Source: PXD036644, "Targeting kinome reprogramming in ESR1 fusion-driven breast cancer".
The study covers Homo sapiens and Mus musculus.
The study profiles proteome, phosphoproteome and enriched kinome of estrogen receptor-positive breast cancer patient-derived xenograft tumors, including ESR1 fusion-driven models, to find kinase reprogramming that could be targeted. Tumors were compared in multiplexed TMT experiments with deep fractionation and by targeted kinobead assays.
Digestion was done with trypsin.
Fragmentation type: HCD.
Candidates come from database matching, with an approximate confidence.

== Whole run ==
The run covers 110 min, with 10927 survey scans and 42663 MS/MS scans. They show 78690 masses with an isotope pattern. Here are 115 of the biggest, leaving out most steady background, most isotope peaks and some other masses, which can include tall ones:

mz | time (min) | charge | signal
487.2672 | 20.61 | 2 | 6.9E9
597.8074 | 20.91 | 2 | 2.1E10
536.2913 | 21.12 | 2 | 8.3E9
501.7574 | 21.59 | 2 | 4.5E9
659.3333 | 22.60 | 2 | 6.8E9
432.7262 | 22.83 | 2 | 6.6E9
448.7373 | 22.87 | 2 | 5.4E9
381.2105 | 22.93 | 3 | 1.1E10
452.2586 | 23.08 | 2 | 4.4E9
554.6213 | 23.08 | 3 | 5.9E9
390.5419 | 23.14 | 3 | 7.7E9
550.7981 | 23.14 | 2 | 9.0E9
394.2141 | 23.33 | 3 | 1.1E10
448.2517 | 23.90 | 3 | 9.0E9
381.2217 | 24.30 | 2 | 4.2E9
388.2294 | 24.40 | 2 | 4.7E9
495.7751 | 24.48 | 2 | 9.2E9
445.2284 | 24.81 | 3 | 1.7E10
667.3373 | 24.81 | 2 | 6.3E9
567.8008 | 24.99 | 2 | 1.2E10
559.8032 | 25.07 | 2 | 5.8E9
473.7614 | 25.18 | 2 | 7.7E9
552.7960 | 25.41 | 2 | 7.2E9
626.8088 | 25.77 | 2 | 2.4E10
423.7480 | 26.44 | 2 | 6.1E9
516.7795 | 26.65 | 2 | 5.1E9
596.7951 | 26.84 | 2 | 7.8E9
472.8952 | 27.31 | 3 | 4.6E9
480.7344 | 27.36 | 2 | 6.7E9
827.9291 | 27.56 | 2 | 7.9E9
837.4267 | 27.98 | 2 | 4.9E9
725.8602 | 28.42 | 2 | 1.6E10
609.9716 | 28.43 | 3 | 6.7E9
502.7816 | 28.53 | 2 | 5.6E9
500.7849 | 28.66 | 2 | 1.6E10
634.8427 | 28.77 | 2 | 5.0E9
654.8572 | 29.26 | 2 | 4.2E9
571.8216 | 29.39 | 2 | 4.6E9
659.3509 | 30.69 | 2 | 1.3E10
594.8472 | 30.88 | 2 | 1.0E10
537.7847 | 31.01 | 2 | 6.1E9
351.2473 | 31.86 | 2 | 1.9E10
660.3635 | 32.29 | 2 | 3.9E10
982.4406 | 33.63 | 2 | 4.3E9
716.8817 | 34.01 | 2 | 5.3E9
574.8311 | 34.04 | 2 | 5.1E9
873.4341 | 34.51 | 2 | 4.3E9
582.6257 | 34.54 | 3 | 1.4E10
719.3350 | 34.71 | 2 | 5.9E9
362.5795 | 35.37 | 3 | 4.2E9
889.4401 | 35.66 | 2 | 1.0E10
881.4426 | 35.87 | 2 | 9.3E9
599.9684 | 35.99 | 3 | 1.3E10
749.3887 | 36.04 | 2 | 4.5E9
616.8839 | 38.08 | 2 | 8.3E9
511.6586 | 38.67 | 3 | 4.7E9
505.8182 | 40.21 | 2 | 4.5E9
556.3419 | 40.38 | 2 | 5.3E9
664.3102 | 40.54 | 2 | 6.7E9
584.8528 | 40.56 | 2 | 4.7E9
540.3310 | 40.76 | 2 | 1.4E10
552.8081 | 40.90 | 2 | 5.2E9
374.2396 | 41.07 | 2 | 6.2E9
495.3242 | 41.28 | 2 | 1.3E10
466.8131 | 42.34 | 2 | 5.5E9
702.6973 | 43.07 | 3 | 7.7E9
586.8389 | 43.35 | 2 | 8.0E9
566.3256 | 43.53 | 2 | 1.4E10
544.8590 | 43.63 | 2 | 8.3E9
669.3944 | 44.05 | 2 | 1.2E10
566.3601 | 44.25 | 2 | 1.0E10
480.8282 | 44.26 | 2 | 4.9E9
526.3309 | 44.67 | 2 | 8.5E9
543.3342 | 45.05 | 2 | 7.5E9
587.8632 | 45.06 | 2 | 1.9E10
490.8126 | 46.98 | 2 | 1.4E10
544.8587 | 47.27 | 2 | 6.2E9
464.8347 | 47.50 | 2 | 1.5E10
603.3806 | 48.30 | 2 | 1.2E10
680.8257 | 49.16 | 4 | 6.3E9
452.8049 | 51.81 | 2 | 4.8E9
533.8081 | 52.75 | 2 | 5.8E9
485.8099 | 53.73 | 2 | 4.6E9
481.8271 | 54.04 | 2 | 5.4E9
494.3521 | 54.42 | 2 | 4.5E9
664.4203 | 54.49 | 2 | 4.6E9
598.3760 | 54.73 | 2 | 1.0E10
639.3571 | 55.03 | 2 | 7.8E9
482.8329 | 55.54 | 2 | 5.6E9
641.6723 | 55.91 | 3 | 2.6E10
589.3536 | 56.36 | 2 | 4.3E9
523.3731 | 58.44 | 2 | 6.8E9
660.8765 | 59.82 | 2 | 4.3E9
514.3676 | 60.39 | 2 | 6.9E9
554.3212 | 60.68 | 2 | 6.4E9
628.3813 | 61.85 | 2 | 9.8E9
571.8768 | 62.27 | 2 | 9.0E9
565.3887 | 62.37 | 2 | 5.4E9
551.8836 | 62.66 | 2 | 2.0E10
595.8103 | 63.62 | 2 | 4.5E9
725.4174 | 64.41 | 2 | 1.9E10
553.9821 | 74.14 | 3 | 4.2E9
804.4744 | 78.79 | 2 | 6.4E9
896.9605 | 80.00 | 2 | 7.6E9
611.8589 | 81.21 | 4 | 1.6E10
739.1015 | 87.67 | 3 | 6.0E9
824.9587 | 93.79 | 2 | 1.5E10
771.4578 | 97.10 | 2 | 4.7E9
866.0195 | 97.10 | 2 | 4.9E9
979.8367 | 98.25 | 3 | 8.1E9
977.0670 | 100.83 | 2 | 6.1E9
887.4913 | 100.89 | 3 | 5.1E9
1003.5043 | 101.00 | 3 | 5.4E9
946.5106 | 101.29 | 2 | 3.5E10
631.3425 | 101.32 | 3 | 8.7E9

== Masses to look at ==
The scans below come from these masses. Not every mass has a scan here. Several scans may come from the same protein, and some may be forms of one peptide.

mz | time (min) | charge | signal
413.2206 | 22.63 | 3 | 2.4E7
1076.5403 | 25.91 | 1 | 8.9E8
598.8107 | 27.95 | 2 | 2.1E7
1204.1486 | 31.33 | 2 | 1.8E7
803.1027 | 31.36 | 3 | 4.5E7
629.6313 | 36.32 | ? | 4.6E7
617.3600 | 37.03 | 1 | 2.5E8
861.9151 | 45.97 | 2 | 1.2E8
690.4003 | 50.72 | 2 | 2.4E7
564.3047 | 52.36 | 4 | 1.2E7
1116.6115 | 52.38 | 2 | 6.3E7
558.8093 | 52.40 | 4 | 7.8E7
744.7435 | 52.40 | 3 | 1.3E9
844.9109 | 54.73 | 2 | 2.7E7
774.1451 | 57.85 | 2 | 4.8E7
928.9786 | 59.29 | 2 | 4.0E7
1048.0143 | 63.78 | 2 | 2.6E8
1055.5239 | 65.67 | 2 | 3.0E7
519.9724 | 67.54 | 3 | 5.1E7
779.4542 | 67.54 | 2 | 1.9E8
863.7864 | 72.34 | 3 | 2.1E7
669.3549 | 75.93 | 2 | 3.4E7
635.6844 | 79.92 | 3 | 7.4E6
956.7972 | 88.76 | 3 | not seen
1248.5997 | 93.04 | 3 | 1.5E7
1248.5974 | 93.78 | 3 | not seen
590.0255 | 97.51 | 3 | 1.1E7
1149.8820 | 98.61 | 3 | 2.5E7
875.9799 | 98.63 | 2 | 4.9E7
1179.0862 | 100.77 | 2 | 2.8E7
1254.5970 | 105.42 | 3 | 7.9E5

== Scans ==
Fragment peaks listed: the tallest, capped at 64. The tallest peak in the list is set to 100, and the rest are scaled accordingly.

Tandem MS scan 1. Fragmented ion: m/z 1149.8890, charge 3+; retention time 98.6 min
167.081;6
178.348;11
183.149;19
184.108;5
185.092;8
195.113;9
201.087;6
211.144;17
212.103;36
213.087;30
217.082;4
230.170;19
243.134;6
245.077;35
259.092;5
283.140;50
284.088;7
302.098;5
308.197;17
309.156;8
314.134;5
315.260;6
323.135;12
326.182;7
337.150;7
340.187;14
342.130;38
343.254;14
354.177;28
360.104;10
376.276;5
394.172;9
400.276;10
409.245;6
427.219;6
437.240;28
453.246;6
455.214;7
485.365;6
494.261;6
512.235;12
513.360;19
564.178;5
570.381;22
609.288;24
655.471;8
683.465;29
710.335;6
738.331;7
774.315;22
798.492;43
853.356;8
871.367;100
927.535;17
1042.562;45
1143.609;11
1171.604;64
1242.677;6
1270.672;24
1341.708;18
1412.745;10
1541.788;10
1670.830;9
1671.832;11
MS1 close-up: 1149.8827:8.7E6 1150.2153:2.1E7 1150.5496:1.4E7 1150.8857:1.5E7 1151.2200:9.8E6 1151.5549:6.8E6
Peak identities: 564.178 y(5); 774.315 y(7) +PL; 871.367 y(8) +P; 343.254 b(1) +(tmt)-L; 400.276 b(2) +G; 513.360 b(3) +L; 570.381 b(4) +G; 683.465 b(5) +I; 798.492 b(6) +D; 927.535 b(7) +E; 1042.562 b(8) +D; 1171.604 b(9) +E; 1270.672 b(10) +V; 1341.708 b(11) +A; 1412.745 b(12) +A; 1541.788 b(13) +E; 1670.830 b(14) +E; 245.077 y(2)-18; 360.104 y(3)-18; 853.356 y(8)-18; 315.260 a(1); 485.365 a(3); 655.471 a(5); 1143.609 a(9); 1242.677 a(10); 183.149 internal-IP-28; 184.108 internal-PN-28; 185.092 internal-PD-28; 195.113 internal-PP; 201.087 internal-AE; 211.144 internal-IP; 212.103 internal-PN; 213.087 internal-PD; 243.134 internal-EI; 259.092 internal-EE; 283.140 internal-PNA; 284.088 internal-EGD-18; 302.098 internal-EGD; 308.197 internal-IPP; 340.187 internal-EIP; 342.130 internal-PDE; 354.177 internal-PNAA; 437.240 internal-EIPP; 453.246 internal-PNAAV; 455.214 internal-PDEI; 494.261 internal-PPLEG; 512.235 internal-PLEGD; 609.288 internal-PPLEGD; 230.170 cleaved tag; 1671.832 b(14) 13C
Ranking:
1. (tmt)-LGLGIDEDEVAAEEPNAAVPDEIPPLEGDED (90%)
Protein: Heat shock protein HSP 90-beta (HSP90AB1, P08238)

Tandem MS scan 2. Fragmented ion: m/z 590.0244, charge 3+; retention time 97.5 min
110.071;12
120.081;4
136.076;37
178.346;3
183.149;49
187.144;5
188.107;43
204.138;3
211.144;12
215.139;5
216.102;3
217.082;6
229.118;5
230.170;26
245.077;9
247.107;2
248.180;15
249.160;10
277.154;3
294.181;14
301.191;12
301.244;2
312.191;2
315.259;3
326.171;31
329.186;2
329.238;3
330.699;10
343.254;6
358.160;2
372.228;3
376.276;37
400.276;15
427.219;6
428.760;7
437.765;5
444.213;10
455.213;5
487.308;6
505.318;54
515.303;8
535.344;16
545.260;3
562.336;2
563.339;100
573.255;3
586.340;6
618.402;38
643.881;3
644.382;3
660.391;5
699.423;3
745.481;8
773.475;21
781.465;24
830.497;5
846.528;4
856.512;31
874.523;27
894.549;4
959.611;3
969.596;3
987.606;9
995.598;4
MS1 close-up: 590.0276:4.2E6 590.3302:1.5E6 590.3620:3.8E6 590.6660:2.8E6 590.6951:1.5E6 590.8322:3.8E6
Peak identities: 376.276 y(1) +K(tmt); 505.318 y(2) +E; 618.402 y(3) +L; 781.465 y(4) +Y; 894.549 y(5) +L; 995.598 y(6) +T; 343.254 b(1) +(tmt)-I; 400.276 b(2) +G; 563.339 b(3) +Y; 660.391 b(4) +P; 773.475 b(5) +I; 874.523 b(6) +T; 987.606 b(7) +L; 487.308 y(2)-18; 301.191 y(3)-17^2; 856.512 b(6)-18; 969.596 b(7)-18; 315.259 a(1); 535.344 a(3); 745.481 a(5); 846.528 a(6); 959.611 a(7); 183.149 internal-PI-28; 187.144 internal-IT-28; 211.144 internal-PI; 215.139 internal-IT; 249.160 internal-LY-28; 277.154 internal-LY; 294.181 internal-PIT-18; 312.191 internal-PIT; 136.076 Y immonium; 230.170 cleaved tag
Ranking:
1. (tmt)-IGYPITLYLEK(tmt) (50%)
2. (tmt)-LGYPITLYLEK(tmt) (50%)
Mass alone cannot separate the I and L versions.
Protein: Heat shock protein HSP 90-beta (HSP90AB1, P08238) (or a close relative)

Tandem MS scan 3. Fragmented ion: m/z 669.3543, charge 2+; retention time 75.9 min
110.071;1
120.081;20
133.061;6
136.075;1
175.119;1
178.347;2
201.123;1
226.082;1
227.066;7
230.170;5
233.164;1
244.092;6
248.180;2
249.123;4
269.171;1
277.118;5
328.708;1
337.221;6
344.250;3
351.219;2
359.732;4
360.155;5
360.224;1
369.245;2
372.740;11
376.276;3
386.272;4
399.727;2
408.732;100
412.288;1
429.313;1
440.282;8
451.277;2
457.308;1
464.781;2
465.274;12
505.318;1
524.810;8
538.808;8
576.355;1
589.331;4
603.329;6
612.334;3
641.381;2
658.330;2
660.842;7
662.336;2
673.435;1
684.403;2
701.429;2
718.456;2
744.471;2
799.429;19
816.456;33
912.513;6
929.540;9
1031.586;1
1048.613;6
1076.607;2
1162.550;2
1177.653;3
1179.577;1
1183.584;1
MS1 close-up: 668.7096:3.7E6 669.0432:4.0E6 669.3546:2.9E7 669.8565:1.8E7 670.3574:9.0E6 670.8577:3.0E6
Peak identities: 133.061 y(1) +N; 386.272 b(1) +(tmt)-R; 457.308 b(2) +A; 701.429 b(4) +PF; 351.219 b(4)^2; 816.456 b(5) +D; 408.732 b(5)^2; 929.540 b(6) +L; 465.274 b(6)^2; 1076.607 b(7) +F; 538.808 b(7)^2; 603.329 b(8)^2 +E; 244.092 y(2)-18; 440.282 b(2)-17; 684.403 b(4)-17; 799.429 b(5)-17; 399.727 b(5)-18^2; 912.513 b(6)-17; 429.313 a(2); 673.435 a(4); 1048.613 a(7); 660.842 p-17^2; 249.123 internal-FE-28; 277.118 internal-FE; 360.155 internal-PFD; 120.081 F immonium; 230.170 cleaved tag
Ranking:
1. (tmt)-RAPFDLFEN (99%)
Protein: Heat shock protein HSP 90-beta (HSP90AB1, P08238) (or a close relative)

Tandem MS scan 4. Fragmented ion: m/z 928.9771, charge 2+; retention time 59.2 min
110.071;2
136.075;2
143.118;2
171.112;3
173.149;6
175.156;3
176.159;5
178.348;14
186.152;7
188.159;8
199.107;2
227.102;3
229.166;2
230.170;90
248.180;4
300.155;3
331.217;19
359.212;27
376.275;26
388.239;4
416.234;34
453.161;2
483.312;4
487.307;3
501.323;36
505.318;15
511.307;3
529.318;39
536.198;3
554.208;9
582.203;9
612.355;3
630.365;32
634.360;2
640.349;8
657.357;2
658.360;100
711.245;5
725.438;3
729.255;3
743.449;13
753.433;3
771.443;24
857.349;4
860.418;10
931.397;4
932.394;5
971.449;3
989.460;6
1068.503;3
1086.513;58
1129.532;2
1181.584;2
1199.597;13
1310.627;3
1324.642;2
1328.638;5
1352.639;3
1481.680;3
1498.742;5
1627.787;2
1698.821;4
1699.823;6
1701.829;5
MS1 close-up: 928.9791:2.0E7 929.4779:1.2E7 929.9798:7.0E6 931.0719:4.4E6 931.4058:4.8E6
Peak identities: 376.275 y(1) +K(tmt); 505.318 y(2) +E; 634.360 y(3) +E; 860.418 y(5) +D(-h2o)E; 989.460 y(6) +E; 1086.513 y(7) +P; 1199.597 y(8) +L; 1328.638 y(9) +E; 1498.742 y(11) +GL; 359.212 b(1) +(tmt)-E; 416.234 b(2) +G; 529.318 b(3) +L; 658.360 b(4) +E; 771.443 b(5) +L; 1352.639 b(10); 1481.680 b(11) +E; 487.307 y(2)-18; 971.449 y(6)-18; 1068.503 y(7)-18; 1181.584 y(8)-18; 1310.627 y(9)-18; 511.307 b(3)-18; 640.349 b(4)-18; 753.433 b(5)-18; 331.217 a(1); 388.239 a(2); 501.323 a(3); 630.365 a(4); 743.449 a(5); 1324.642 a(10); 143.118 internal-GL-28; 171.112 internal-GL; 199.107 internal-PE-28; 227.102 internal-PE; 300.155 internal-GLE; 453.161 internal-PED(-h2o)E; 582.203 internal-PED(-h2o)EE; 711.245 internal-PED(-h2o)EEE; 230.170 cleaved tag
Ranking:
1. (tmt)-EGLELPED(-h2o)EEEK(tmt) (80%)
2. (tmt)-EGLELPEDE(-h2o)EEK(tmt) (5%)
Positional isomers that this scan does not fully resolve.
Protein: Heat shock protein HSP 90-beta (HSP90AB1, P08238) (or a close relative)

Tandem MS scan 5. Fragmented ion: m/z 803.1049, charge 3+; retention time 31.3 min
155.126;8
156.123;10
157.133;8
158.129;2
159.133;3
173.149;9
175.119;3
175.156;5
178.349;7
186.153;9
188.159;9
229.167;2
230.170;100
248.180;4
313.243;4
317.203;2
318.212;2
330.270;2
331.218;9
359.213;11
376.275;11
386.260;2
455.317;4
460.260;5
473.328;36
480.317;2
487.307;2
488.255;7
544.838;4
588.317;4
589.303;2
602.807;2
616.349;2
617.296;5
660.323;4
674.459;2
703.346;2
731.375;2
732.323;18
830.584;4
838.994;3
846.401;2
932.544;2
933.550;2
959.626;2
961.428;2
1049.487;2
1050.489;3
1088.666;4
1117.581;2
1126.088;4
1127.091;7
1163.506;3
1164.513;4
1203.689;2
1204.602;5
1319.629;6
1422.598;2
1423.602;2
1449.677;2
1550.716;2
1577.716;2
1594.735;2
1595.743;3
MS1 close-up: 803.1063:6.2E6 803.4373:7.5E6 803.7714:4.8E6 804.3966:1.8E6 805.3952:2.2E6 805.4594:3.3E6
Peak identities: 376.275 y(1) +K(tmt); 473.328 y(2) +P; 830.584 y(3) +K(tmt); 959.626 y(4) +E; 480.317 y(4)^2; 1088.666 y(5) +E; 544.838 y(5)^2; 1203.689 y(6) +D; 359.213 b(1) +(tmt)-E; 488.255 b(2) +E; 617.296 b(3) +E; 732.323 b(4) +D; 1204.602 b(6) +K(tmt)D; 602.807 b(6)^2; 1319.629 b(7) +D; 660.323 b(7)^2; 1577.716 b(9) +EE; 455.317 y(2)-18; 331.218 a(1); 460.260 a(2); 589.303 a(3); 588.317 internal-DK(tmt)D; 616.349 internal-EEK(tmt); 703.346 internal-DK(tmt)DD; 731.375 internal-EEDK(tmt); 230.170 cleaved tag
Ranking:
1. (tmt)-EEEDK(tmt)DDEEK(tmt)PK(tmt) (99%)
Protein: Heat shock protein HSP 90-beta (HSP90AB1, P08238) (or a close relative)

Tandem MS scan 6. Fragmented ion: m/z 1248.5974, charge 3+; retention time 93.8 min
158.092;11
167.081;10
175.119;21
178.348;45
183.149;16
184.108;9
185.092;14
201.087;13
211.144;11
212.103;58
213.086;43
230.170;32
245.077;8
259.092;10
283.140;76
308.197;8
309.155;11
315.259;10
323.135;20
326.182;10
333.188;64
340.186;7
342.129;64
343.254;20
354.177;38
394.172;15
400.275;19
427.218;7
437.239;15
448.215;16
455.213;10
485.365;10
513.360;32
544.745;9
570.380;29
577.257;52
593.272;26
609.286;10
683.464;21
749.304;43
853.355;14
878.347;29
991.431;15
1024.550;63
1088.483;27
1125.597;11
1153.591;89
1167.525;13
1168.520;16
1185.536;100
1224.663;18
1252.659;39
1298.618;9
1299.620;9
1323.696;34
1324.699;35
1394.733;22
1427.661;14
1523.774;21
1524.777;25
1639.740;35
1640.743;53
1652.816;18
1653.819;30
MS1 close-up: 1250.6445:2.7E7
Peak identities: 175.119 y(1) +R; 333.188 y(3) +AS; 448.215 y(4) +D; 577.257 y(5) +E; 749.304 y(7) +GD; 878.347 y(8) +E; 991.431 y(9) +L; 1088.483 y(10) +P; 544.745 y(10)^2; 1185.536 y(11) +P; 593.272 y(11)^2; 1298.618 y(12) +I; 1427.661 y(13) +E; 1639.740 y(15) +PD; 343.254 b(1) +(tmt)-L; 400.275 b(2) +G; 513.360 b(3) +L; 570.380 b(4) +G; 683.464 b(5) +I; 1024.550 b(8) +DED(-h2o); 1153.591 b(9) +E; 1252.659 b(10) +V; 1323.696 b(11) +A; 1394.733 b(12) +A; 1523.774 b(13) +E; 1652.816 b(14) +E; 158.092 y(1)-17; 1167.525 y(11)-18; 1168.520 y(11)-17; 315.259 a(1); 485.365 a(3); 1125.597 a(9); 1224.663 a(10); 183.149 internal-IP-28; 184.108 internal-PN-28; 185.092 internal-PD-28; 201.087 internal-AE; 211.144 internal-IP; 212.103 internal-PN; 213.086 internal-PD; 245.077 internal-DE; 259.092 internal-EE; 283.140 internal-PNA; 308.197 internal-IPP; 340.186 internal-EIP; 342.129 internal-PDE; 354.177 internal-PNAA; 437.239 internal-EIPP; 455.213 internal-PDEI; 609.286 internal-PPLEGD; 230.170 cleaved tag; 1299.620 y(12) 13C; 1324.699 b(11) 13C; 1524.777 b(13) 13C; 1640.743 y(15) 13C; 1653.819 b(14) 13C
Ranking:
1. (tmt)-LGLGIDED(-h2o)EVAAEEPNAAVPDEIPPLEGDEDASR (45%)
2. (tmt)-LGLGID(-h2o)EDEVAAEEPNAAVPDEIPPLEGDEDASR (45%)
Positional isomers that this scan does not fully resolve.
Protein: Heat shock protein HSP 90-beta (HSP90AB1, P08238)

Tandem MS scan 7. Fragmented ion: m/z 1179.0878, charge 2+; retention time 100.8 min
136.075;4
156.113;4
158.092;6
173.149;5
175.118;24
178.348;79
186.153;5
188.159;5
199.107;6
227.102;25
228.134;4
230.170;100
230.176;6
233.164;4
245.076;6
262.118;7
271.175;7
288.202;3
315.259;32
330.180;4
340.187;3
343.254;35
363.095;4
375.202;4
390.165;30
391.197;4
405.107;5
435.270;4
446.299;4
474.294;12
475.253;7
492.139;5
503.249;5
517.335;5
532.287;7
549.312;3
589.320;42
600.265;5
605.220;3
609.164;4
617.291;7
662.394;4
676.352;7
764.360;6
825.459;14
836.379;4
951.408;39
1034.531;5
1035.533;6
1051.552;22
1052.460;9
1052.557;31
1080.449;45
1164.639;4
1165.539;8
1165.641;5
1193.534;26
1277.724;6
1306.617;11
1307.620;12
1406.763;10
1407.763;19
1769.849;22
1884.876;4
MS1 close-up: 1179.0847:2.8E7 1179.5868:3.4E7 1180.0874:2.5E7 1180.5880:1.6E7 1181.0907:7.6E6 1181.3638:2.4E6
Peak identities: 175.118 y(1) +R; 288.202 y(2) +I; 435.270 y(3) +F; 549.312 y(4) +N; 662.394 y(5) +L; 825.459 y(6) +Y; 1051.552 y(8) +PE; 1164.639 y(9) +I; 1277.724 y(10) +L; 1406.763 y(11) +E; 343.254 b(1) +(tmt)-I; 474.294 b(2) +M; 589.320 b(3) +D; 676.352 b(4) +S; 836.379 b(5) +C(cam); 951.408 b(6) +D; 1080.449 b(7) +E; 1193.534 b(8) +L; 1306.617 b(9) +I; 158.092 y(1)-17; 271.175 y(2)-17; 532.287 y(4)-17; 1034.531 y(8)-17; 315.259 a(1); 446.299 a(2); 1052.460 a(7); 1165.539 a(8); 199.107 internal-PE-28; 227.102 internal-PE; 228.134 internal-LN; 245.076 internal-DE; 262.118 internal-NF; 340.187 internal-IPE; 363.095 internal-DSC(cam); 375.202 internal-LNF; 390.165 internal-PEY; 391.197 internal-YLN; 405.107 internal-C(cam)DE; 492.139 internal-SC(cam)DE; 503.249 internal-IPEY; 617.291 internal-PEYLN; 764.360 internal-PEYLNF; 136.075 Y immonium; 230.170 cleaved tag; 1035.533 y(8)-17 13C; 1165.641 y(9) 13C; 1307.620 b(9) 13C
Ranking:
1. (tmt)-IMDSC(cam)DELIPEYLNFIR (99%)
Protein: Heat shock protein HSP 90-beta (HSP90AB1, P08238)

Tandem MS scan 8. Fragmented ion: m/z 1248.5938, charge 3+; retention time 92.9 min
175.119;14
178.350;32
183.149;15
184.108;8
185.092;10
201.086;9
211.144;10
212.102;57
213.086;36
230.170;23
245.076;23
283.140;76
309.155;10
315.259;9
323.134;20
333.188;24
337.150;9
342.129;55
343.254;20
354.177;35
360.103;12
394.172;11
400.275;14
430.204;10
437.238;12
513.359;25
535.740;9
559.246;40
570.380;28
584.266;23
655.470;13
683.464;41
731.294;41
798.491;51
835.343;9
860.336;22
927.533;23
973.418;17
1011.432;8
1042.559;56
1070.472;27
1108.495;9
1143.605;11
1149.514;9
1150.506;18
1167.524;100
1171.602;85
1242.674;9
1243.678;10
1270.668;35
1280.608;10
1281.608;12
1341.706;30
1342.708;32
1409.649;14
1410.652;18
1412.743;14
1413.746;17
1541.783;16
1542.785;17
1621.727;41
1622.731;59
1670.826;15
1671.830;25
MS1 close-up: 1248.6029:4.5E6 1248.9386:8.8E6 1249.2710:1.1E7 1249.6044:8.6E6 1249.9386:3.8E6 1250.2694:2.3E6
Against scan 1, this peptide measures about 296.11 Da heavier. Shared peaks include that scan's b(7), b(8), b(9), b(10), b(11), b(12), b(13) and b(14).
Peak identities: 175.119 y(1) +R; 333.188 y(3) +AS; 430.204 y(4) +D(-h2o); 559.246 y(5) +E; 731.294 y(7) +GD; 860.336 y(8) +E; 973.418 y(9) +L; 1070.472 y(10) +P; 535.740 y(10)^2; 1167.524 y(11) +P; 584.266 y(11)^2; 1280.608 y(12) +I; 1409.649 y(13) +E; 1621.727 y(15) +PD; 343.254 b(1) +(tmt)-L; 400.275 b(2) +G; 513.359 b(3) +L; 570.380 b(4) +G; 683.464 b(5) +I; 798.491 b(6) +D; 927.533 b(7) +E; 1042.559 b(8) +D; 1171.602 b(9) +E; 1270.668 b(10) +V; 1341.706 b(11) +A; 1412.743 b(12) +A; 1541.783 b(13) +E; 1670.826 b(14) +E; 1149.514 y(11)-18; 1150.506 y(11)-17; 315.259 a(1); 655.470 a(5); 1143.605 a(9); 1242.674 a(10); 183.149 internal-IP-28; 184.108 internal-PN-28; 185.092 internal-PD-28; 201.086 internal-AE; 211.144 internal-IP; 212.102 internal-PN; 213.086 internal-PD; 245.076 internal-DE; 283.140 internal-PNA; 342.129 internal-PDE; 354.177 internal-PNAA; 360.103 internal-DED; 437.238 internal-EIPP; 230.170 cleaved tag; 1243.678 a(10) 13C; 1281.608 y(12) 13C; 1342.708 b(11) 13C; 1410.652 y(13) 13C; 1413.746 b(12) 13C; 1542.785 b(13) 13C; 1622.731 y(15) 13C; 1671.830 b(14) 13C
Ranking:
1. (tmt)-LGLGIDEDEVAAEEPNAAVPDEIPPLEGDED(-h2o)ASR (90%)
Protein: Heat shock protein HSP 90-beta (HSP90AB1, P08238)

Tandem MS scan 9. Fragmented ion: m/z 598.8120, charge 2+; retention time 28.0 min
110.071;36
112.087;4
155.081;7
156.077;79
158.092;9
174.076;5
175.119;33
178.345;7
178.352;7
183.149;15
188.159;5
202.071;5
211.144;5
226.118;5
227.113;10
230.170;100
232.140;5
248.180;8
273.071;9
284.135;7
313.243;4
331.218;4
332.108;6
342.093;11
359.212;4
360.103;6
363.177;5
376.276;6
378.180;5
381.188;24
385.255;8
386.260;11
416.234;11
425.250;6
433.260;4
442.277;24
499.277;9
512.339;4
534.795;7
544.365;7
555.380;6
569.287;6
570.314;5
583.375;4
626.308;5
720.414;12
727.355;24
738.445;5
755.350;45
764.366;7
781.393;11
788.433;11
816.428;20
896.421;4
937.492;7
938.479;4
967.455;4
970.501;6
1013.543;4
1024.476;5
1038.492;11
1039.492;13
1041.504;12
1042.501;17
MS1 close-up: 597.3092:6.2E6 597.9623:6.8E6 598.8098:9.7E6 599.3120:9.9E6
Peak identities: 175.119 y(1) +R; 232.140 y(2) +G; 442.277 y(4) +PI; 781.393 y(7) +H(ox)GE; 896.421 y(8) +D; 416.234 b(2) +(tmt)-AD; 569.287 b(3) +H(ox); 626.308 b(4) +G; 755.350 b(5) +E; 378.180 b(5)^2; 158.092 y(1)-17; 425.250 y(4)-17; 764.366 y(7)-17; 727.355 a(5); 110.071 H immonium; 112.087 R-17 immonium; 230.170 cleaved tag
Ranking:
1. (tmt)-ADH(ox)GEPIGR (90%)
Protein: Heat shock protein HSP 90-beta (HSP90AB1, P08238) (or a close relative)

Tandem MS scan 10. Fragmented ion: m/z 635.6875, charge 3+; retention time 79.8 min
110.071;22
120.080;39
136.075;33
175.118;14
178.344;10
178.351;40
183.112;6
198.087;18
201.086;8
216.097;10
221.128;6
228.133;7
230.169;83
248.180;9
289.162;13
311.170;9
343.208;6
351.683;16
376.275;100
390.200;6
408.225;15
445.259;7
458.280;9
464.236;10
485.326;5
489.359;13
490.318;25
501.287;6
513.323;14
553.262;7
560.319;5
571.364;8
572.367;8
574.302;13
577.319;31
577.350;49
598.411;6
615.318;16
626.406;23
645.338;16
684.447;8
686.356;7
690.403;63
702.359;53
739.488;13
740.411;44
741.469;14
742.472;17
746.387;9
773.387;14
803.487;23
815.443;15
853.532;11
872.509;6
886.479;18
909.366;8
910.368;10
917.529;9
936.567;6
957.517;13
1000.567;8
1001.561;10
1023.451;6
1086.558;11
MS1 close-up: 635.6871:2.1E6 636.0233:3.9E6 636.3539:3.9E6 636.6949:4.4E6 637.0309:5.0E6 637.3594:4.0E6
Peak identities: 376.275 y(1) +K(tmt); 490.318 y(2) +N; 577.350 y(3) +S; 740.411 y(4) +Y; 464.236 b(2) +(tmt)-M(ox)S; 577.319 b(3) +L; 690.403 b(4) +I; 803.487 b(5) +I; 917.529 b(6) +N; 560.319 y(3)-17; 513.323 b(3)-64; 626.406 b(4)-64; 739.488 b(5)-64; 853.532 b(6)-64; 1000.567 b(7)-18; 120.080 F immonium; 136.075 Y immonium; 230.169 cleaved tag
Ranking:
1. (tmt)-M(ox)SLIINTFYSNK(tmt) (99%)
Protein: Heat shock protein HSP 90-beta (HSP90AB1, P08238) (or a close relative)

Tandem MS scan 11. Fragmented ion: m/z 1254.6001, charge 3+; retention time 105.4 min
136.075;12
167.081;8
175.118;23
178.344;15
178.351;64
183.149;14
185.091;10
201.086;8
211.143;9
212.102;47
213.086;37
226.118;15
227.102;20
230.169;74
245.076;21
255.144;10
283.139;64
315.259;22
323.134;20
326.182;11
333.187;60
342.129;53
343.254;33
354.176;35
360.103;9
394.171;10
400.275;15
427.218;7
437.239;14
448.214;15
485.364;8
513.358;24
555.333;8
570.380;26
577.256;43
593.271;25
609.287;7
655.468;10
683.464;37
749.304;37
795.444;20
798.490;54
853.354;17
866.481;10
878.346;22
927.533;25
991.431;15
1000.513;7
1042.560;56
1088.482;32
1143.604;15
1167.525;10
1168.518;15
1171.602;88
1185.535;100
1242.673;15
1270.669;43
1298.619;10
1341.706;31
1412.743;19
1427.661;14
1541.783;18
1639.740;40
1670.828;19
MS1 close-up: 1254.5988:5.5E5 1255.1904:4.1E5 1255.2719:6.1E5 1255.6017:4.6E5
Against scan 8, the neutral mass is about 18.02 Da heavier. Shared peaks include that scan's b(9), b(10), b(11), b(12), b(13), b(14), y(1) and y(3). Shifted by that mass: that scan's y(4) to 448.214, y(5) to 577.256, y(7) to 749.304, y(8) to 878.346, y(9) to 991.431.
Peak identities: 175.118 y(1) +R; 333.187 y(3) +AS; 448.214 y(4) +D; 577.256 y(5) +E; 749.304 y(7) +GD; 878.346 y(8) +E; 991.431 y(9) +L; 1088.482 y(10) +P; 1185.535 y(11) +P; 593.271 y(11)^2; 1298.619 y(12) +I; 1427.661 y(13) +E; 1639.740 y(15) +PD; 343.254 b(1) +(tmt)-L; 400.275 b(2) +G; 513.358 b(3) +L; 570.380 b(4) +G; 683.464 b(5) +I; 798.490 b(6) +D; 927.533 b(7) +E; 1042.560 b(8) +D; 1171.602 b(9) +E; 1270.669 b(10) +V; 1341.706 b(11) +A; 1412.743 b(12) +A; 1541.783 b(13) +E; 1670.828 b(14) +E; 1167.525 y(11)-18; 1168.518 y(11)-17; 315.259 a(1); 485.364 a(3); 655.468 a(5); 1143.604 a(9); 1242.673 a(10); 183.149 internal-IP-28; 185.091 internal-PD-28; 201.086 internal-AE; 211.143 internal-IP; 212.102 internal-PN; 213.086 internal-PD; 227.102 internal-EP; 245.076 internal-DE; 283.139 internal-PNA; 342.129 internal-PDE; 354.176 internal-PNAA; 360.103 internal-DED; 437.239 internal-EIPP; 609.287 internal-PPLEGD; 230.169 cleaved tag
Ranking:
1. (tmt)-LGLGIDEDEVAAEEPNAAVPDEIPPLEGDEDASR (99%)
Protein: Heat shock protein HSP 90-beta (HSP90AB1, P08238)

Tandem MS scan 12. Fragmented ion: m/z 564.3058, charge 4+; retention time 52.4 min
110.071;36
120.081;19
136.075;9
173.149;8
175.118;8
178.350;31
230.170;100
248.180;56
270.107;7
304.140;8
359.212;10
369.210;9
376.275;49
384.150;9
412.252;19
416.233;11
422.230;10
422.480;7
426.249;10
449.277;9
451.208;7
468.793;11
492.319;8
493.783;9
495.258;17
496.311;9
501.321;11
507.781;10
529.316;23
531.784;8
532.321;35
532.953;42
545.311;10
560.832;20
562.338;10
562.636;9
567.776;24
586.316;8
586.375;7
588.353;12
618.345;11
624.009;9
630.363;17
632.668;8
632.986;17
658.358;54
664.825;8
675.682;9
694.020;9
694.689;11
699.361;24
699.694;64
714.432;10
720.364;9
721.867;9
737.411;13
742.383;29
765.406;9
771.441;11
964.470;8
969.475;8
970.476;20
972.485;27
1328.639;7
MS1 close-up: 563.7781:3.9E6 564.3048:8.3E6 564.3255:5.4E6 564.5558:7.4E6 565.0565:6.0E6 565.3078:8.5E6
Peak identities: 376.275 y(1) +K(tmt); 496.311 y(4)^2 +EEK(tmt); 560.832 y(5)^2 +E; 618.345 y(6)^2 +D; 742.383 y(8)^2 +PE(na); 495.258 y(8)^3; 532.953 y(9)^3 +L; 632.668 y(12)^3 +GLE; 359.212 b(1) +(tmt)-E; 416.233 b(2) +G; 529.316 b(3) +L; 658.358 b(4) +E; 771.441 b(5) +L; 501.321 a(3); 630.363 a(4); 230.170 cleaved tag
Ranking:
1. (tmt)-EGLELPEDEEEK(tmt)K(tmt) and a sodium ion in place of a proton (+21.982 Da), position not fixed by the fragments (90%)
Protein: Heat shock protein HSP 90-beta (HSP90AB1, P08238) (or a close relative)

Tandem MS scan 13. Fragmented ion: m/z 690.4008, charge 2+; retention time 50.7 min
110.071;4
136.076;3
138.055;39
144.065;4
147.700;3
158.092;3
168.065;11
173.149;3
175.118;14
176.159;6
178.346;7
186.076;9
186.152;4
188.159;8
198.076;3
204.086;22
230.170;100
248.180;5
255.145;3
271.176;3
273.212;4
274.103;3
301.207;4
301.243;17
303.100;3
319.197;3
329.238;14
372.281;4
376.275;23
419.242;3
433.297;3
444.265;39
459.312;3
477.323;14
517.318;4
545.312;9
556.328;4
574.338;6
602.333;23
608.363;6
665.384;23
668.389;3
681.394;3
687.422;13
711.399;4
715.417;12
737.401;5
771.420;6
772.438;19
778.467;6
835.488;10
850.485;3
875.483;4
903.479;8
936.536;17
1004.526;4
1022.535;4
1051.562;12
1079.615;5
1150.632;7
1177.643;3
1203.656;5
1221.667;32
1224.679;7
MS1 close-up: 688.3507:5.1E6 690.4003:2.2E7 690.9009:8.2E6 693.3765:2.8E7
Peak identities: 376.275 y(1) +K(tmt); 477.323 y(2) +T; 608.363 y(3) +M; 665.384 y(4) +G; 778.467 y(5) +I; 835.488 y(6) +G; 936.536 y(7) +T; 1051.562 y(8) +D; 329.238 b(1) +(tmt)-V; 444.265 b(2) +D; 545.312 b(3) +T; 602.333 b(4) +G; 715.417 b(5) +I; 772.438 b(6) +G; 903.479 b(7) +M; 1004.526 b(8) +T; 459.312 y(2)-18; 301.243 a(1); 517.318 a(3); 574.338 a(4); 687.422 a(5); 875.483 a(7); 681.394 p-18^2; 274.103 internal-DTG; 230.170 cleaved tag
Ranking:
1. (tmt)-VDTGIGMTK(tmt) (99%)
Protein: Heat shock protein HSP 90-beta (HSP90AB1, P08238) (or a close relative)

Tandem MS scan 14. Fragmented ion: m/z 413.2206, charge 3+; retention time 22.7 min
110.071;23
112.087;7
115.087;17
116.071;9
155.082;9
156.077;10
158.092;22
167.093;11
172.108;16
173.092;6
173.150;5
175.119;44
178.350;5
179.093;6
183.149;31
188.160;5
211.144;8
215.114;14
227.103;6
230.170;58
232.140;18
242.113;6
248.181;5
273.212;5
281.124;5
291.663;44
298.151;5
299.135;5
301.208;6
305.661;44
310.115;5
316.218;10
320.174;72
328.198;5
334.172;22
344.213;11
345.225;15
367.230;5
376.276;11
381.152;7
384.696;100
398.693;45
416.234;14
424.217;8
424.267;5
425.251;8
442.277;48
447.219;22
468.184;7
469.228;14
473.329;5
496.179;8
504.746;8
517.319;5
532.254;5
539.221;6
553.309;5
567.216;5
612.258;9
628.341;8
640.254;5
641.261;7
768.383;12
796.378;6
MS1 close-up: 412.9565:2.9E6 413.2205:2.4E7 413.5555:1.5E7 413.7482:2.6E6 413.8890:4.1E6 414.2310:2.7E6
Against scan 9, this peptide measures about 41.03 Da heavier. Shared peaks include that scan's b(2), y(1), y(2) and y(4). Shifted by that mass, divided by the ion's charge: scan 9's b(5) to 796.378, b(5)^2 to 398.693.
Peak identities: 175.119 y(1) +R; 232.140 y(2) +G; 345.225 y(3) +I; 442.277 y(4) +P; 628.341 y(6) +GE; 469.228 y(8)^2 +DH(cam); 301.208 b(1) +(tmt)-A; 416.234 b(2) +D; 305.661 b(3)^2 +H(cam); 334.172 b(4)^2 +G; 796.378 b(5) +E; 398.693 b(5)^2; 447.219 b(6)^2 +P; 158.092 y(1)-17; 215.114 y(2)-17; 328.198 y(3)-17; 424.267 y(4)-18; 425.251 y(4)-17; 553.309 y(5)-18; 273.212 a(1); 768.383 a(5); 381.152 internal-H(cam)GE; 496.179 internal-DH(cam)GE; 110.071 H immonium; 112.087 R-17 immonium; 230.170 cleaved tag
Ranking:
1. (tmt)-ADH(cam)GEPIGR (75%)
Protein: Heat shock protein HSP 90-beta (HSP90AB1, P08238) (or a close relative), if the peptide is right

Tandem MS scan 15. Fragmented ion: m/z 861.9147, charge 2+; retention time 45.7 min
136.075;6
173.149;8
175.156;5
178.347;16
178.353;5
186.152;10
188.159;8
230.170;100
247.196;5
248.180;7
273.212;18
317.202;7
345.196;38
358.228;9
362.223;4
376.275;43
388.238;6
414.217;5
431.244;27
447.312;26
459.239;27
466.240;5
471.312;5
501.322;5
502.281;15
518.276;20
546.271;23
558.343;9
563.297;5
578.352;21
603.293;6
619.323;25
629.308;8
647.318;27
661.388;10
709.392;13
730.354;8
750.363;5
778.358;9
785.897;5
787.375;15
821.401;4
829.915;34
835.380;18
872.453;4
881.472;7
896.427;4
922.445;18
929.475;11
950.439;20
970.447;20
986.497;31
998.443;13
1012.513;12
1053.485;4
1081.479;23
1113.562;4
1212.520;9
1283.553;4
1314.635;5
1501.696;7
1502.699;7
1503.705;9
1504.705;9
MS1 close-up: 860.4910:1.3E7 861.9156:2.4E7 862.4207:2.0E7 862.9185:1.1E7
Peak identities: 376.275 y(1) +K(tmt); 447.312 y(2) +A; 578.352 y(3) +M; 345.196 b(1) +(tmt)-D; 459.239 b(2) +N; 546.271 b(3) +S; 647.318 b(4) +T; 778.358 b(5) +M; 835.380 b(6) +G; 998.443 b(7) +Y; 661.388 y(4)-64; 881.472 y(6)-64; 1012.513 y(7)-64; 1113.562 y(8)-64; 1314.635 y(10)-64; 629.308 b(4)-18; 1081.479 b(8)-64; 1212.520 b(9)-64; 1283.553 b(10)-64; 317.202 a(1); 431.244 a(2); 518.276 a(3); 619.323 a(4); 750.363 a(5); 970.447 a(7); 829.915 p-64^2; 136.075 Y immonium; 230.170 cleaved tag
Ranking:
1. (tmt)-DNSTMGYM(ox)MAK(tmt) (50%)
2. (tmt)-DNSTM(ox)GYMMAK(tmt) (50%)
Positional isomers that this scan does not fully resolve.
Protein: Heat shock protein HSP 90-beta (HSP90AB1, P08238) (or a close relative)

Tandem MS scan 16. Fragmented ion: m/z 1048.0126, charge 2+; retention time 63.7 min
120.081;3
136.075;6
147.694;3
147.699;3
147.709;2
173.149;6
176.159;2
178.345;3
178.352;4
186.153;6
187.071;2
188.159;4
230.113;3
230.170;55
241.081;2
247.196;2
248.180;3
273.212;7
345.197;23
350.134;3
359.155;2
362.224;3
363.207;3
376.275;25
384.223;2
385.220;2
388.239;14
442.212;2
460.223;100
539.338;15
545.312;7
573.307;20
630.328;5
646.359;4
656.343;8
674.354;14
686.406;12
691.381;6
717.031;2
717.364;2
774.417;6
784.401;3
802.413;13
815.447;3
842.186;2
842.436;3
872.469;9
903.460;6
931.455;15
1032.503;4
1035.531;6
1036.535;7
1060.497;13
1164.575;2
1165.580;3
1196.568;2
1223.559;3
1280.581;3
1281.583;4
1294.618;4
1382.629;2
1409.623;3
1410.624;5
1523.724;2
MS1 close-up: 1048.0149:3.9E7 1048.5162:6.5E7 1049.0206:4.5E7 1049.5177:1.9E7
Peak identities: 376.275 y(1) +K(tmt); 539.338 y(2) +Y; 686.406 y(3) +F; 815.447 y(4) +E; 872.469 y(5) +G; 1035.531 y(6) +Y; 1164.575 y(7) +E; 345.197 b(1) +(tmt)-D; 460.223 b(2) +D; 573.307 b(3) +I; 674.354 b(4) +T; 802.413 b(5) +Q; 931.455 b(6) +E; 1060.497 b(7) +E; 1223.559 b(8) +Y; 1280.581 b(9) +G; 1409.623 b(10) +E; 442.212 b(2)-18; 656.343 b(4)-18; 784.401 b(5)-18; 545.312 a(3); 646.359 a(4); 774.417 a(5); 903.460 a(6); 1032.503 a(7); 187.071 internal-GE; 230.113 internal-TQ; 350.134 internal-EYG; 359.155 internal-TQE; 120.081 F immonium; 136.075 Y immonium; 230.170 cleaved tag; 1036.535 y(6) 13C; 1165.580 y(7) 13C; 1281.583 b(9) 13C; 1410.624 b(10) 13C
Ranking:
1. (tmt)-DDITQEEYGEFYK(tmt) (99%)
Protein: Heat shock protein HSP 90-beta (HSP90AB1, P08238)

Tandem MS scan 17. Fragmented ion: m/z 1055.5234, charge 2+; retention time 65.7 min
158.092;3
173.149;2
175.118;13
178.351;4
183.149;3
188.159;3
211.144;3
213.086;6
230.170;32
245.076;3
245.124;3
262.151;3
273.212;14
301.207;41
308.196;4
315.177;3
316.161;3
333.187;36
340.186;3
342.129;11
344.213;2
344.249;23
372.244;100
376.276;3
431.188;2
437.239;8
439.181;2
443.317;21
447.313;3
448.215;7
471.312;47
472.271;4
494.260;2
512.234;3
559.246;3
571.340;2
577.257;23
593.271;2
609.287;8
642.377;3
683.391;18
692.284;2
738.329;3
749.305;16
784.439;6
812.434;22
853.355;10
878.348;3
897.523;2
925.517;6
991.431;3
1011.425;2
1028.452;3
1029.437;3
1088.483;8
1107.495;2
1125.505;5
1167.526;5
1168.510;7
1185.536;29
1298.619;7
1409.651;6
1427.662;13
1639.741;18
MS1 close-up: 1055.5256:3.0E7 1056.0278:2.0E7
Relative to scan 11, the neutral mass is about 1651.75 Da lighter. The peaks in common include scan 11's y(8), y(9), y(10), y(11), y(11)^2, y(12), y(13) and y(15).
Peak identities: 175.118 y(1) +R; 262.151 y(2) +S; 333.187 y(3) +A; 448.215 y(4) +D; 577.257 y(5) +E; 692.284 y(6) +D; 749.305 y(7) +G; 878.348 y(8) +E; 991.431 y(9) +L; 1088.483 y(10) +P; 1185.536 y(11) +P; 593.271 y(11)^2; 1298.619 y(12) +I; 1427.662 y(13) +E; 1639.741 y(15) +PD; 301.207 b(1) +(tmt)-A; 372.244 b(2) +A; 471.312 b(3) +V; 683.391 b(5) +PD; 812.434 b(6) +E; 925.517 b(7) +I; 158.092 y(1)-17; 245.124 y(2)-17; 315.177 y(3)-18; 316.161 y(3)-17; 431.188 y(4)-17; 559.246 y(5)-18; 1167.526 y(11)-18; 1168.510 y(11)-17; 1409.651 y(13)-18; 273.212 a(1); 344.249 a(2); 443.317 a(3); 784.439 a(6); 897.523 a(7); 183.149 internal-IP-28; 211.144 internal-IP; 213.086 internal-PD; 245.076 internal-DE; 308.196 internal-IPP; 340.186 internal-EIP; 342.129 internal-PDE; 437.239 internal-EIPP; 494.260 internal-PPLEG; 512.234 internal-PLEGD; 609.287 internal-PPLEGD; 230.170 cleaved tag
Ranking:
1. (tmt)-AAVPDEIPPLEGDEDASR (99%)
Protein: Heat shock protein HSP 90-beta (HSP90AB1, P08238)

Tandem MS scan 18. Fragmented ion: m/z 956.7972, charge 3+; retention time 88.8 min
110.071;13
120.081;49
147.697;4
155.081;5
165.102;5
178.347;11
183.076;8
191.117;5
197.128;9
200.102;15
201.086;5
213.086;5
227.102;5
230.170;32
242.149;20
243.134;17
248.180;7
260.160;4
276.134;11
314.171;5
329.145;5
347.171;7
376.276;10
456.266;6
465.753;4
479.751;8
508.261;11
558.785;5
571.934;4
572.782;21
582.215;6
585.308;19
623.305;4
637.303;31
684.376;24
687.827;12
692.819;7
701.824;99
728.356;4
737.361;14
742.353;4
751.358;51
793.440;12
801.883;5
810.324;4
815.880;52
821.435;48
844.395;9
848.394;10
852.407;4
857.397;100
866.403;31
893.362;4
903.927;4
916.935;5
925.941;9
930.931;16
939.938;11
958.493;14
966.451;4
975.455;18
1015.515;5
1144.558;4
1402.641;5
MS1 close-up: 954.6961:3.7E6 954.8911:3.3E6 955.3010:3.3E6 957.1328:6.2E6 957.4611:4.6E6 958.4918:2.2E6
Peak identities: 260.160 y(2) +QL; 456.266 b(2) +(tmt)-PE; 585.308 b(3) +E; 684.376 b(4) +V; 821.435 b(5) +H; 958.493 b(6) +H; 479.751 b(6)^2; 1015.515 b(7) +G; 508.261 b(7)^2; 1144.558 b(8) +E; 572.782 b(8)^2; 637.303 b(9)^2 +E; 1402.641 b(10) +E; 701.824 b(10)^2; 751.358 b(11)^2 +V; 815.880 b(12)^2 +E; 866.403 b(13)^2 +T; 939.938 b(14)^2 +F; 975.455 b(15)^2 +A; 242.149 y(2)-18; 243.134 y(2)-17; 314.171 y(3)-17; 692.819 b(10)-18^2; 742.353 b(11)-18^2; 857.397 b(13)-18^2; 930.931 b(14)-18^2; 966.451 b(15)-18^2; 793.440 a(5); 183.076 internal-AE-18; 200.102 internal-QA; 201.086 internal-AE; 276.134 internal-FQ; 329.145 internal-QAE; 347.171 internal-AFQ; 110.071 H immonium; 120.081 F immonium; 230.170 cleaved tag
Ranking:
1. (tmt)-PEEVHHGEEEVETFAFQAEIAQL (99%)
Protein: Heat shock protein HSP 90-beta (HSP90AB1, P08238) (or a close relative)

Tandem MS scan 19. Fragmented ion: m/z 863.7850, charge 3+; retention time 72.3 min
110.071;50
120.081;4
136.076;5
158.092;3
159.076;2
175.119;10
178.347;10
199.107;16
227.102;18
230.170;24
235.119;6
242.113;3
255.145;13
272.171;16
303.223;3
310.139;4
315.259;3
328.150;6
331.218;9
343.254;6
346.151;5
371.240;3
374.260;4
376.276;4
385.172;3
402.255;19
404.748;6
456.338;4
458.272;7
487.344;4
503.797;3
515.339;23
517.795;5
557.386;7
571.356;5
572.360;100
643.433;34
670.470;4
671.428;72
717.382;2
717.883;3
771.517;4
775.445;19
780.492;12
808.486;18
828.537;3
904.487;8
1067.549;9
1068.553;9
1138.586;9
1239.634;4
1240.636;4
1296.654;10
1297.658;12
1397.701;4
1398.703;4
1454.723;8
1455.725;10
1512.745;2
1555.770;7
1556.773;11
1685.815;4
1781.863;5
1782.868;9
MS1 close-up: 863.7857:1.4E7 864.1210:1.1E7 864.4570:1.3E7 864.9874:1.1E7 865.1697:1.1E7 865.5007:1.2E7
Peak identities: 175.119 y(1) +R; 272.171 y(2) +P; 371.240 y(3) +V; 458.272 y(4) +S; 571.356 y(5) +L; 775.445 y(7) +GF; 904.487 y(8) +E; 1067.549 y(9) +Y; 1138.586 y(10) +A; 1239.634 y(11) +T; 1296.654 y(12) +G; 1397.701 y(13) +T; 1454.723 y(14) +G; 1555.770 y(15) +T; 1781.863 y(17) +PE; 331.218 b(1) +(tmt)-T; 402.255 b(2) +A; 515.339 b(3) +L; 572.360 b(4) +G; 671.428 b(5) +V; 808.486 b(6) +H; 404.748 b(6)^2; 517.795 b(8)^2 +PE; 158.092 y(1)-17; 255.145 y(2)-17; 717.382 b(13)-18^2; 303.223 a(1); 374.260 a(2); 487.344 a(3); 643.433 a(5); 780.492 a(6); 159.076 internal-TG; 199.107 internal-PE-28; 227.102 internal-PE; 235.119 internal-HP; 310.139 internal-PET-18; 328.150 internal-PET; 385.172 internal-PETG; 110.071 H immonium; 120.081 F immonium; 136.076 Y immonium; 230.170 cleaved tag; 717.883 b(13)-18^2 13C; 1068.553 y(9) 13C; 1240.636 y(11) 13C; 1297.658 y(12) 13C; 1398.703 y(13) 13C; 1455.725 y(14) 13C; 1556.773 y(15) 13C; 1782.868 y(17) 13C
Ranking:
1. (tmt)-TALGVHPETGTGTAYEGFLSVPR (99%)
Protein: Serine/threonine-protein kinase MRCK gamma (CDC42BPG, Q6DT37)

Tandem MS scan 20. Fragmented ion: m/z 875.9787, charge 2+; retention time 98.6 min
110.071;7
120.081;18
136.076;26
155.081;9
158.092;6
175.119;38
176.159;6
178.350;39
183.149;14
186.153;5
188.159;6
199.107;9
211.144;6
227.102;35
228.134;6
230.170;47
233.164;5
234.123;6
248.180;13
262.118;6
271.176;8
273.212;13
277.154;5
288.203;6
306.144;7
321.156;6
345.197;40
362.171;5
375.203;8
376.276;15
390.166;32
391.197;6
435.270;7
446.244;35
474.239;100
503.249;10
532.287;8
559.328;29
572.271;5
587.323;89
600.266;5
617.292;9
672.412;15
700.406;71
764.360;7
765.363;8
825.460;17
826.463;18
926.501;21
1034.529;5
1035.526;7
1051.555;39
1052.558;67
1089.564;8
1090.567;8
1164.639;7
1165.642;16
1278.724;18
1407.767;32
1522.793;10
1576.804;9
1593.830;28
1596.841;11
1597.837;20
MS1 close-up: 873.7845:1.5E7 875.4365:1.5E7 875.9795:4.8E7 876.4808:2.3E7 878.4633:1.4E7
Relative to scan 7, this peptide measures about 606.22 Da lighter. Recurring here: scan 7's y(1), y(2), y(3), y(6), y(8) and y(9). Moved by the same mass: that scan's b(6) to 345.197 (b(1) here), b(7) to 474.239 (b(2) here), b(8) to 587.323 (b(3) here), b(9) to 700.406 (b(4) here).
Peak identities: 175.119 y(1) +R; 288.203 y(2) +I; 435.270 y(3) +F; 825.460 y(6) +YLN; 1051.555 y(8) +PE; 1164.639 y(9) +I; 345.197 b(1) +(tmt)-D; 474.239 b(2) +E; 587.323 b(3) +L; 700.406 b(4) +I; 926.501 b(6) +PE; 1089.564 b(7) +Y; 158.092 y(1)-17; 271.176 y(2)-17; 532.287 y(4)-17; 1034.529 y(8)-17; 446.244 a(2); 559.328 a(3); 672.412 a(4); 183.149 internal-IP-28; 199.107 internal-PE-28; 211.144 internal-IP; 227.102 internal-PE; 228.134 internal-LN; 234.123 internal-NF-28; 262.118 internal-NF; 277.154 internal-YL; 375.203 internal-LNF; 390.166 internal-PEY; 391.197 internal-YLN; 503.249 internal-IPEY; 617.292 internal-PEYLN; 764.360 internal-PEYLNF; 120.081 F immonium; 136.076 Y immonium; 230.170 cleaved tag; 826.463 y(6) 13C; 1090.567 b(7) 13C
Ranking:
1. (tmt)-DELIPEYLNFIR (99%)
Protein: Heat shock protein HSP 90-beta (HSP90AB1, P08238)

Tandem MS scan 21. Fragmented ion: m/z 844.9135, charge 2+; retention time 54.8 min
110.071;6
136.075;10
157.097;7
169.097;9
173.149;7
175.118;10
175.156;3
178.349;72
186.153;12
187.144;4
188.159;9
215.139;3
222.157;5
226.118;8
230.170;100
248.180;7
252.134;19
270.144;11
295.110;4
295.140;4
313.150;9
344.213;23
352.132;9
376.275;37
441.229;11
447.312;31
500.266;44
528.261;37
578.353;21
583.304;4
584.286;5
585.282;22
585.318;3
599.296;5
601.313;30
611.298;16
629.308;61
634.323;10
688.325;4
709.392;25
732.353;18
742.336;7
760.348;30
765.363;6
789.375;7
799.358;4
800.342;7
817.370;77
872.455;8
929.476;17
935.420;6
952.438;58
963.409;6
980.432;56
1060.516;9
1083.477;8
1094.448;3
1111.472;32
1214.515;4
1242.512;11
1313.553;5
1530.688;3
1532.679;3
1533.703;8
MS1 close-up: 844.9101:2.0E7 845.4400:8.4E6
Peak identities: 376.275 y(1) +K(tmt); 447.312 y(2) +A; 578.353 y(3) +M; 709.392 y(4) +M; 872.455 y(5) +Y; 929.476 y(6) +G; 1060.516 y(7) +M; 441.229 b(2) +(tmt)-D(-h2o)N; 528.261 b(3) +S; 629.308 b(4) +T; 760.348 b(5) +M; 817.370 b(6) +G; 980.432 b(7) +Y; 1111.472 b(8) +M; 1242.512 b(9) +M; 1313.553 b(10) +A; 611.298 b(4)-18; 742.336 b(5)-18; 799.358 b(6)-18; 800.342 b(6)-17; 963.409 b(7)-17; 1094.448 b(8)-17; 500.266 a(3); 601.313 a(4); 732.353 a(5); 789.375 a(6); 952.438 a(7); 1083.477 a(8); 1214.515 a(9); 295.110 internal-YM; 352.132 internal-MGY; 136.075 Y immonium; 230.170 cleaved tag
Ranking:
1. (tmt)-D(-h2o)NSTMGYMMAK(tmt) (85%)
Protein: Heat shock protein HSP 90-beta (HSP90AB1, P08238) (or a close relative)

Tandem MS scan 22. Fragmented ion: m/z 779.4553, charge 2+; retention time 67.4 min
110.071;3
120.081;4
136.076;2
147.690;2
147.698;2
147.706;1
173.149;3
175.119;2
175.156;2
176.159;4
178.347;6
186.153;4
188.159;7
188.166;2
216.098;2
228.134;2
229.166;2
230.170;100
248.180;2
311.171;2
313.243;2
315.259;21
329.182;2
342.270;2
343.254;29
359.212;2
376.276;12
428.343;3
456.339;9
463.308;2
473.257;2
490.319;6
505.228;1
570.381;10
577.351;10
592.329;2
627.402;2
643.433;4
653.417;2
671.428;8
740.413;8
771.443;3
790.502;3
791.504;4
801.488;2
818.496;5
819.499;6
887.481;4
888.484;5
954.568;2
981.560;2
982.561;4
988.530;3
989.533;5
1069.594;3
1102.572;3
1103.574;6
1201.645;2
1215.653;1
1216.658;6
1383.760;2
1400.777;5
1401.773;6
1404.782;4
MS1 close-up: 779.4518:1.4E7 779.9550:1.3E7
Compared with scan 10, the neutral mass is about 347.14 Da lighter. The peaks in common include that scan's y(1), y(2), y(3) and y(4). Shifted by that mass: that scan's b(4) to 343.254 (b(1) here), b(5) to 456.339 (b(2) here), b(6) to 570.381 (b(3) here).
Peak identities: 376.276 y(1) +K(tmt); 490.319 y(2) +N; 577.351 y(3) +S; 740.413 y(4) +Y; 887.481 y(5) +F; 988.530 y(6) +T; 1102.572 y(7) +N; 1215.653 y(8) +I; 343.254 b(1) +(tmt)-I; 456.339 b(2) +I; 570.381 b(3) +N; 671.428 b(4) +T; 818.496 b(5) +F; 981.560 b(6) +Y; 653.417 b(4)-18; 315.259 a(1); 428.343 a(2); 643.433 a(4); 790.502 a(5); 311.171 internal-INT-18; 329.182 internal-INT; 120.081 F immonium; 136.076 Y immonium; 230.170 cleaved tag
Ranking:
1. (tmt)-IINTFYSNK(tmt) (99%)
Protein: Heat shock protein HSP 90-beta (HSP90AB1, P08238) (or a close relative)

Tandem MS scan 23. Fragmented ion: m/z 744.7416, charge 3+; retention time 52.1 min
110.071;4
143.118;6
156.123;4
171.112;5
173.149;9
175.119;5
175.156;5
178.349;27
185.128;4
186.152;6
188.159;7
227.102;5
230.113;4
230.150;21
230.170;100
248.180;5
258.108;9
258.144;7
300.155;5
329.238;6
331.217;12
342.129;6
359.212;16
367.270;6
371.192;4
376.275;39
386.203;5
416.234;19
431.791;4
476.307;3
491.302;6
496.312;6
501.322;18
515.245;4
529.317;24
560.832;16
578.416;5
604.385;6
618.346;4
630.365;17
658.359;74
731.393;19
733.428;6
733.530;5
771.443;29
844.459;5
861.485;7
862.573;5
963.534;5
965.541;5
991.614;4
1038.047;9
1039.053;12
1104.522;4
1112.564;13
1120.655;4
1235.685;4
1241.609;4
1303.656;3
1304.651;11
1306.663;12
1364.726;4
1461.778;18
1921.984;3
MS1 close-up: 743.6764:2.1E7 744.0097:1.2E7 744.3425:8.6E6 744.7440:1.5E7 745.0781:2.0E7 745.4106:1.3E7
Against scan 12, the neutral mass is about 21.99 Da lighter. Recurring here: that scan's b(2), b(3), b(4), b(5), y(1), y(4)^2, y(5)^2 and y(6)^2. Shifted by that mass, divided by the ion's charge: scan 12's y(8)^2 to 731.393.
Peak identities: 376.275 y(1) +K(tmt); 733.530 y(2) +K(tmt); 367.270 y(2)^2; 862.573 y(3) +E; 431.791 y(3)^2; 991.614 y(4) +E; 496.312 y(4)^2; 1120.655 y(5) +E; 560.832 y(5)^2; 1235.685 y(6) +D; 618.346 y(6)^2; 1364.726 y(7) +E; 1461.778 y(8) +P; 731.393 y(8)^2; 359.212 b(1) +(tmt)-E; 416.234 b(2) +G; 529.317 b(3) +L; 658.359 b(4) +E; 771.443 b(5) +L; 1112.564 b(8) +PED; 1241.609 b(9) +E; 331.217 a(1); 501.322 a(3); 630.365 a(4); 143.118 internal-GL-28; 171.112 internal-GL; 227.102 internal-PE; 300.155 internal-GLE; 342.129 internal-PED; 230.170 cleaved tag
Ranking:
1. (tmt)-EGLELPEDEEEK(tmt)K(tmt) (99%)
Protein: Heat shock protein HSP 90-beta (HSP90AB1, P08238) (or a close relative)

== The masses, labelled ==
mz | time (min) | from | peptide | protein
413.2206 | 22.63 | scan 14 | (tmt)-ADH(cam)GEPIGR (uncertain) | HSP90AB1 (or a close relative), if the peptide is right
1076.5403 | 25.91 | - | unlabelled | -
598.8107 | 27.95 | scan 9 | (tmt)-ADH(ox)GEPIGR | HSP90AB1 (or a close relative)
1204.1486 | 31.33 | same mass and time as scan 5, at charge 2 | (tmt)-EEEDK(tmt)DDEEK(tmt)PK(tmt) | HSP90AB1 (or a close relative)
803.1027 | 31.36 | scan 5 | (tmt)-EEEDK(tmt)DDEEK(tmt)PK(tmt) | HSP90AB1 (or a close relative)
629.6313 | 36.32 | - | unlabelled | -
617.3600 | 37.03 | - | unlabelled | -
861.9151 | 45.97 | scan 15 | (tmt)-DNSTMGYM(ox)MAK(tmt) (site uncertain) | HSP90AB1 (or a close relative)
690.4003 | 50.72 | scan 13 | (tmt)-VDTGIGMTK(tmt) | HSP90AB1 (or a close relative)
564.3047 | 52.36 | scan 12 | (tmt)-EGLELPEDEEEK(tmt)K(tmt) and a sodium ion in place of a proton (+21.982 Da), position not fixed by the fragments | HSP90AB1 (or a close relative)
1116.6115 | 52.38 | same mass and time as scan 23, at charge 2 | (tmt)-EGLELPEDEEEK(tmt)K(tmt) | HSP90AB1 (or a close relative)
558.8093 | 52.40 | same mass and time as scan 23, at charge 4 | (tmt)-EGLELPEDEEEK(tmt)K(tmt) | HSP90AB1 (or a close relative)
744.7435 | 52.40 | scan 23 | (tmt)-EGLELPEDEEEK(tmt)K(tmt) | HSP90AB1 (or a close relative)
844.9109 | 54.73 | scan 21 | (tmt)-D(-h2o)NSTMGYMMAK(tmt) | HSP90AB1 (or a close relative)
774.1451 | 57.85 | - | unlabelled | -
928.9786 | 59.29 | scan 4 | (tmt)-EGLELPED(-h2o)EEEK(tmt) (site uncertain) | HSP90AB1 (or a close relative)
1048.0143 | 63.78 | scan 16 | (tmt)-DDITQEEYGEFYK(tmt) | HSP90AB1
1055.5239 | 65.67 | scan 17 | (tmt)-AAVPDEIPPLEGDEDASR | HSP90AB1
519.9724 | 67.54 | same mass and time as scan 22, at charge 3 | (tmt)-IINTFYSNK(tmt) | HSP90AB1 (or a close relative)
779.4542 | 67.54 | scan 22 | (tmt)-IINTFYSNK(tmt) | HSP90AB1 (or a close relative)
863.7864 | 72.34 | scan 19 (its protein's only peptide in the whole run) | (tmt)-TALGVHPETGTGTAYEGFLSVPR | CDC42BPG (rests on one peptide)
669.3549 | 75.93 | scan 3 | (tmt)-RAPFDLFEN | HSP90AB1 (or a close relative)
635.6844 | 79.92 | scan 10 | (tmt)-M(ox)SLIINTFYSNK(tmt) | HSP90AB1 (or a close relative)
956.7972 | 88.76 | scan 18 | (tmt)-PEEVHHGEEEVETFAFQAEIAQL | HSP90AB1 (or a close relative)
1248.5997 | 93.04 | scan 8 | (tmt)-LGLGIDEDEVAAEEPNAAVPDEIPPLEGDED(-h2o)ASR | HSP90AB1
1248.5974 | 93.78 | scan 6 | (tmt)-LGLGIDED(-h2o)EVAAEEPNAAVPDEIPPLEGDEDASR (site uncertain) | HSP90AB1
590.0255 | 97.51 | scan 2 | (tmt)-IGYPITLYLEK(tmt) (I or L uncertain) | HSP90AB1 (or a close relative)
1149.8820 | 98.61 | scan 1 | (tmt)-LGLGIDEDEVAAEEPNAAVPDEIPPLEGDED | HSP90AB1
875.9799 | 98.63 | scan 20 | (tmt)-DELIPEYLNFIR | HSP90AB1
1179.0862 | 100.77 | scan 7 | (tmt)-IMDSC(cam)DELIPEYLNFIR | HSP90AB1
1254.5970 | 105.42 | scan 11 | (tmt)-LGLGIDEDEVAAEEPNAAVPDEIPPLEGDEDASR | HSP90AB1

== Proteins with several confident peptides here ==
- Scans 1, 2, 3, 4, 5, 6, 7, 8, 9, 10, 11, 12, 13, 15, 16, 17, 18, 20, 21, 22 and 23: 17 peptides of Heat shock protein HSP 90-beta (HSP90AB1, P08238). These scans cover residues 2-36, 87-95, 169-177, 209-219, 238-249, 294-306, 338-346, 362-378, 539-551, 613-623 and 686-719 of its 724 residues. 11 of the peptides could also come from a close relative. Scan 14 may belong here too.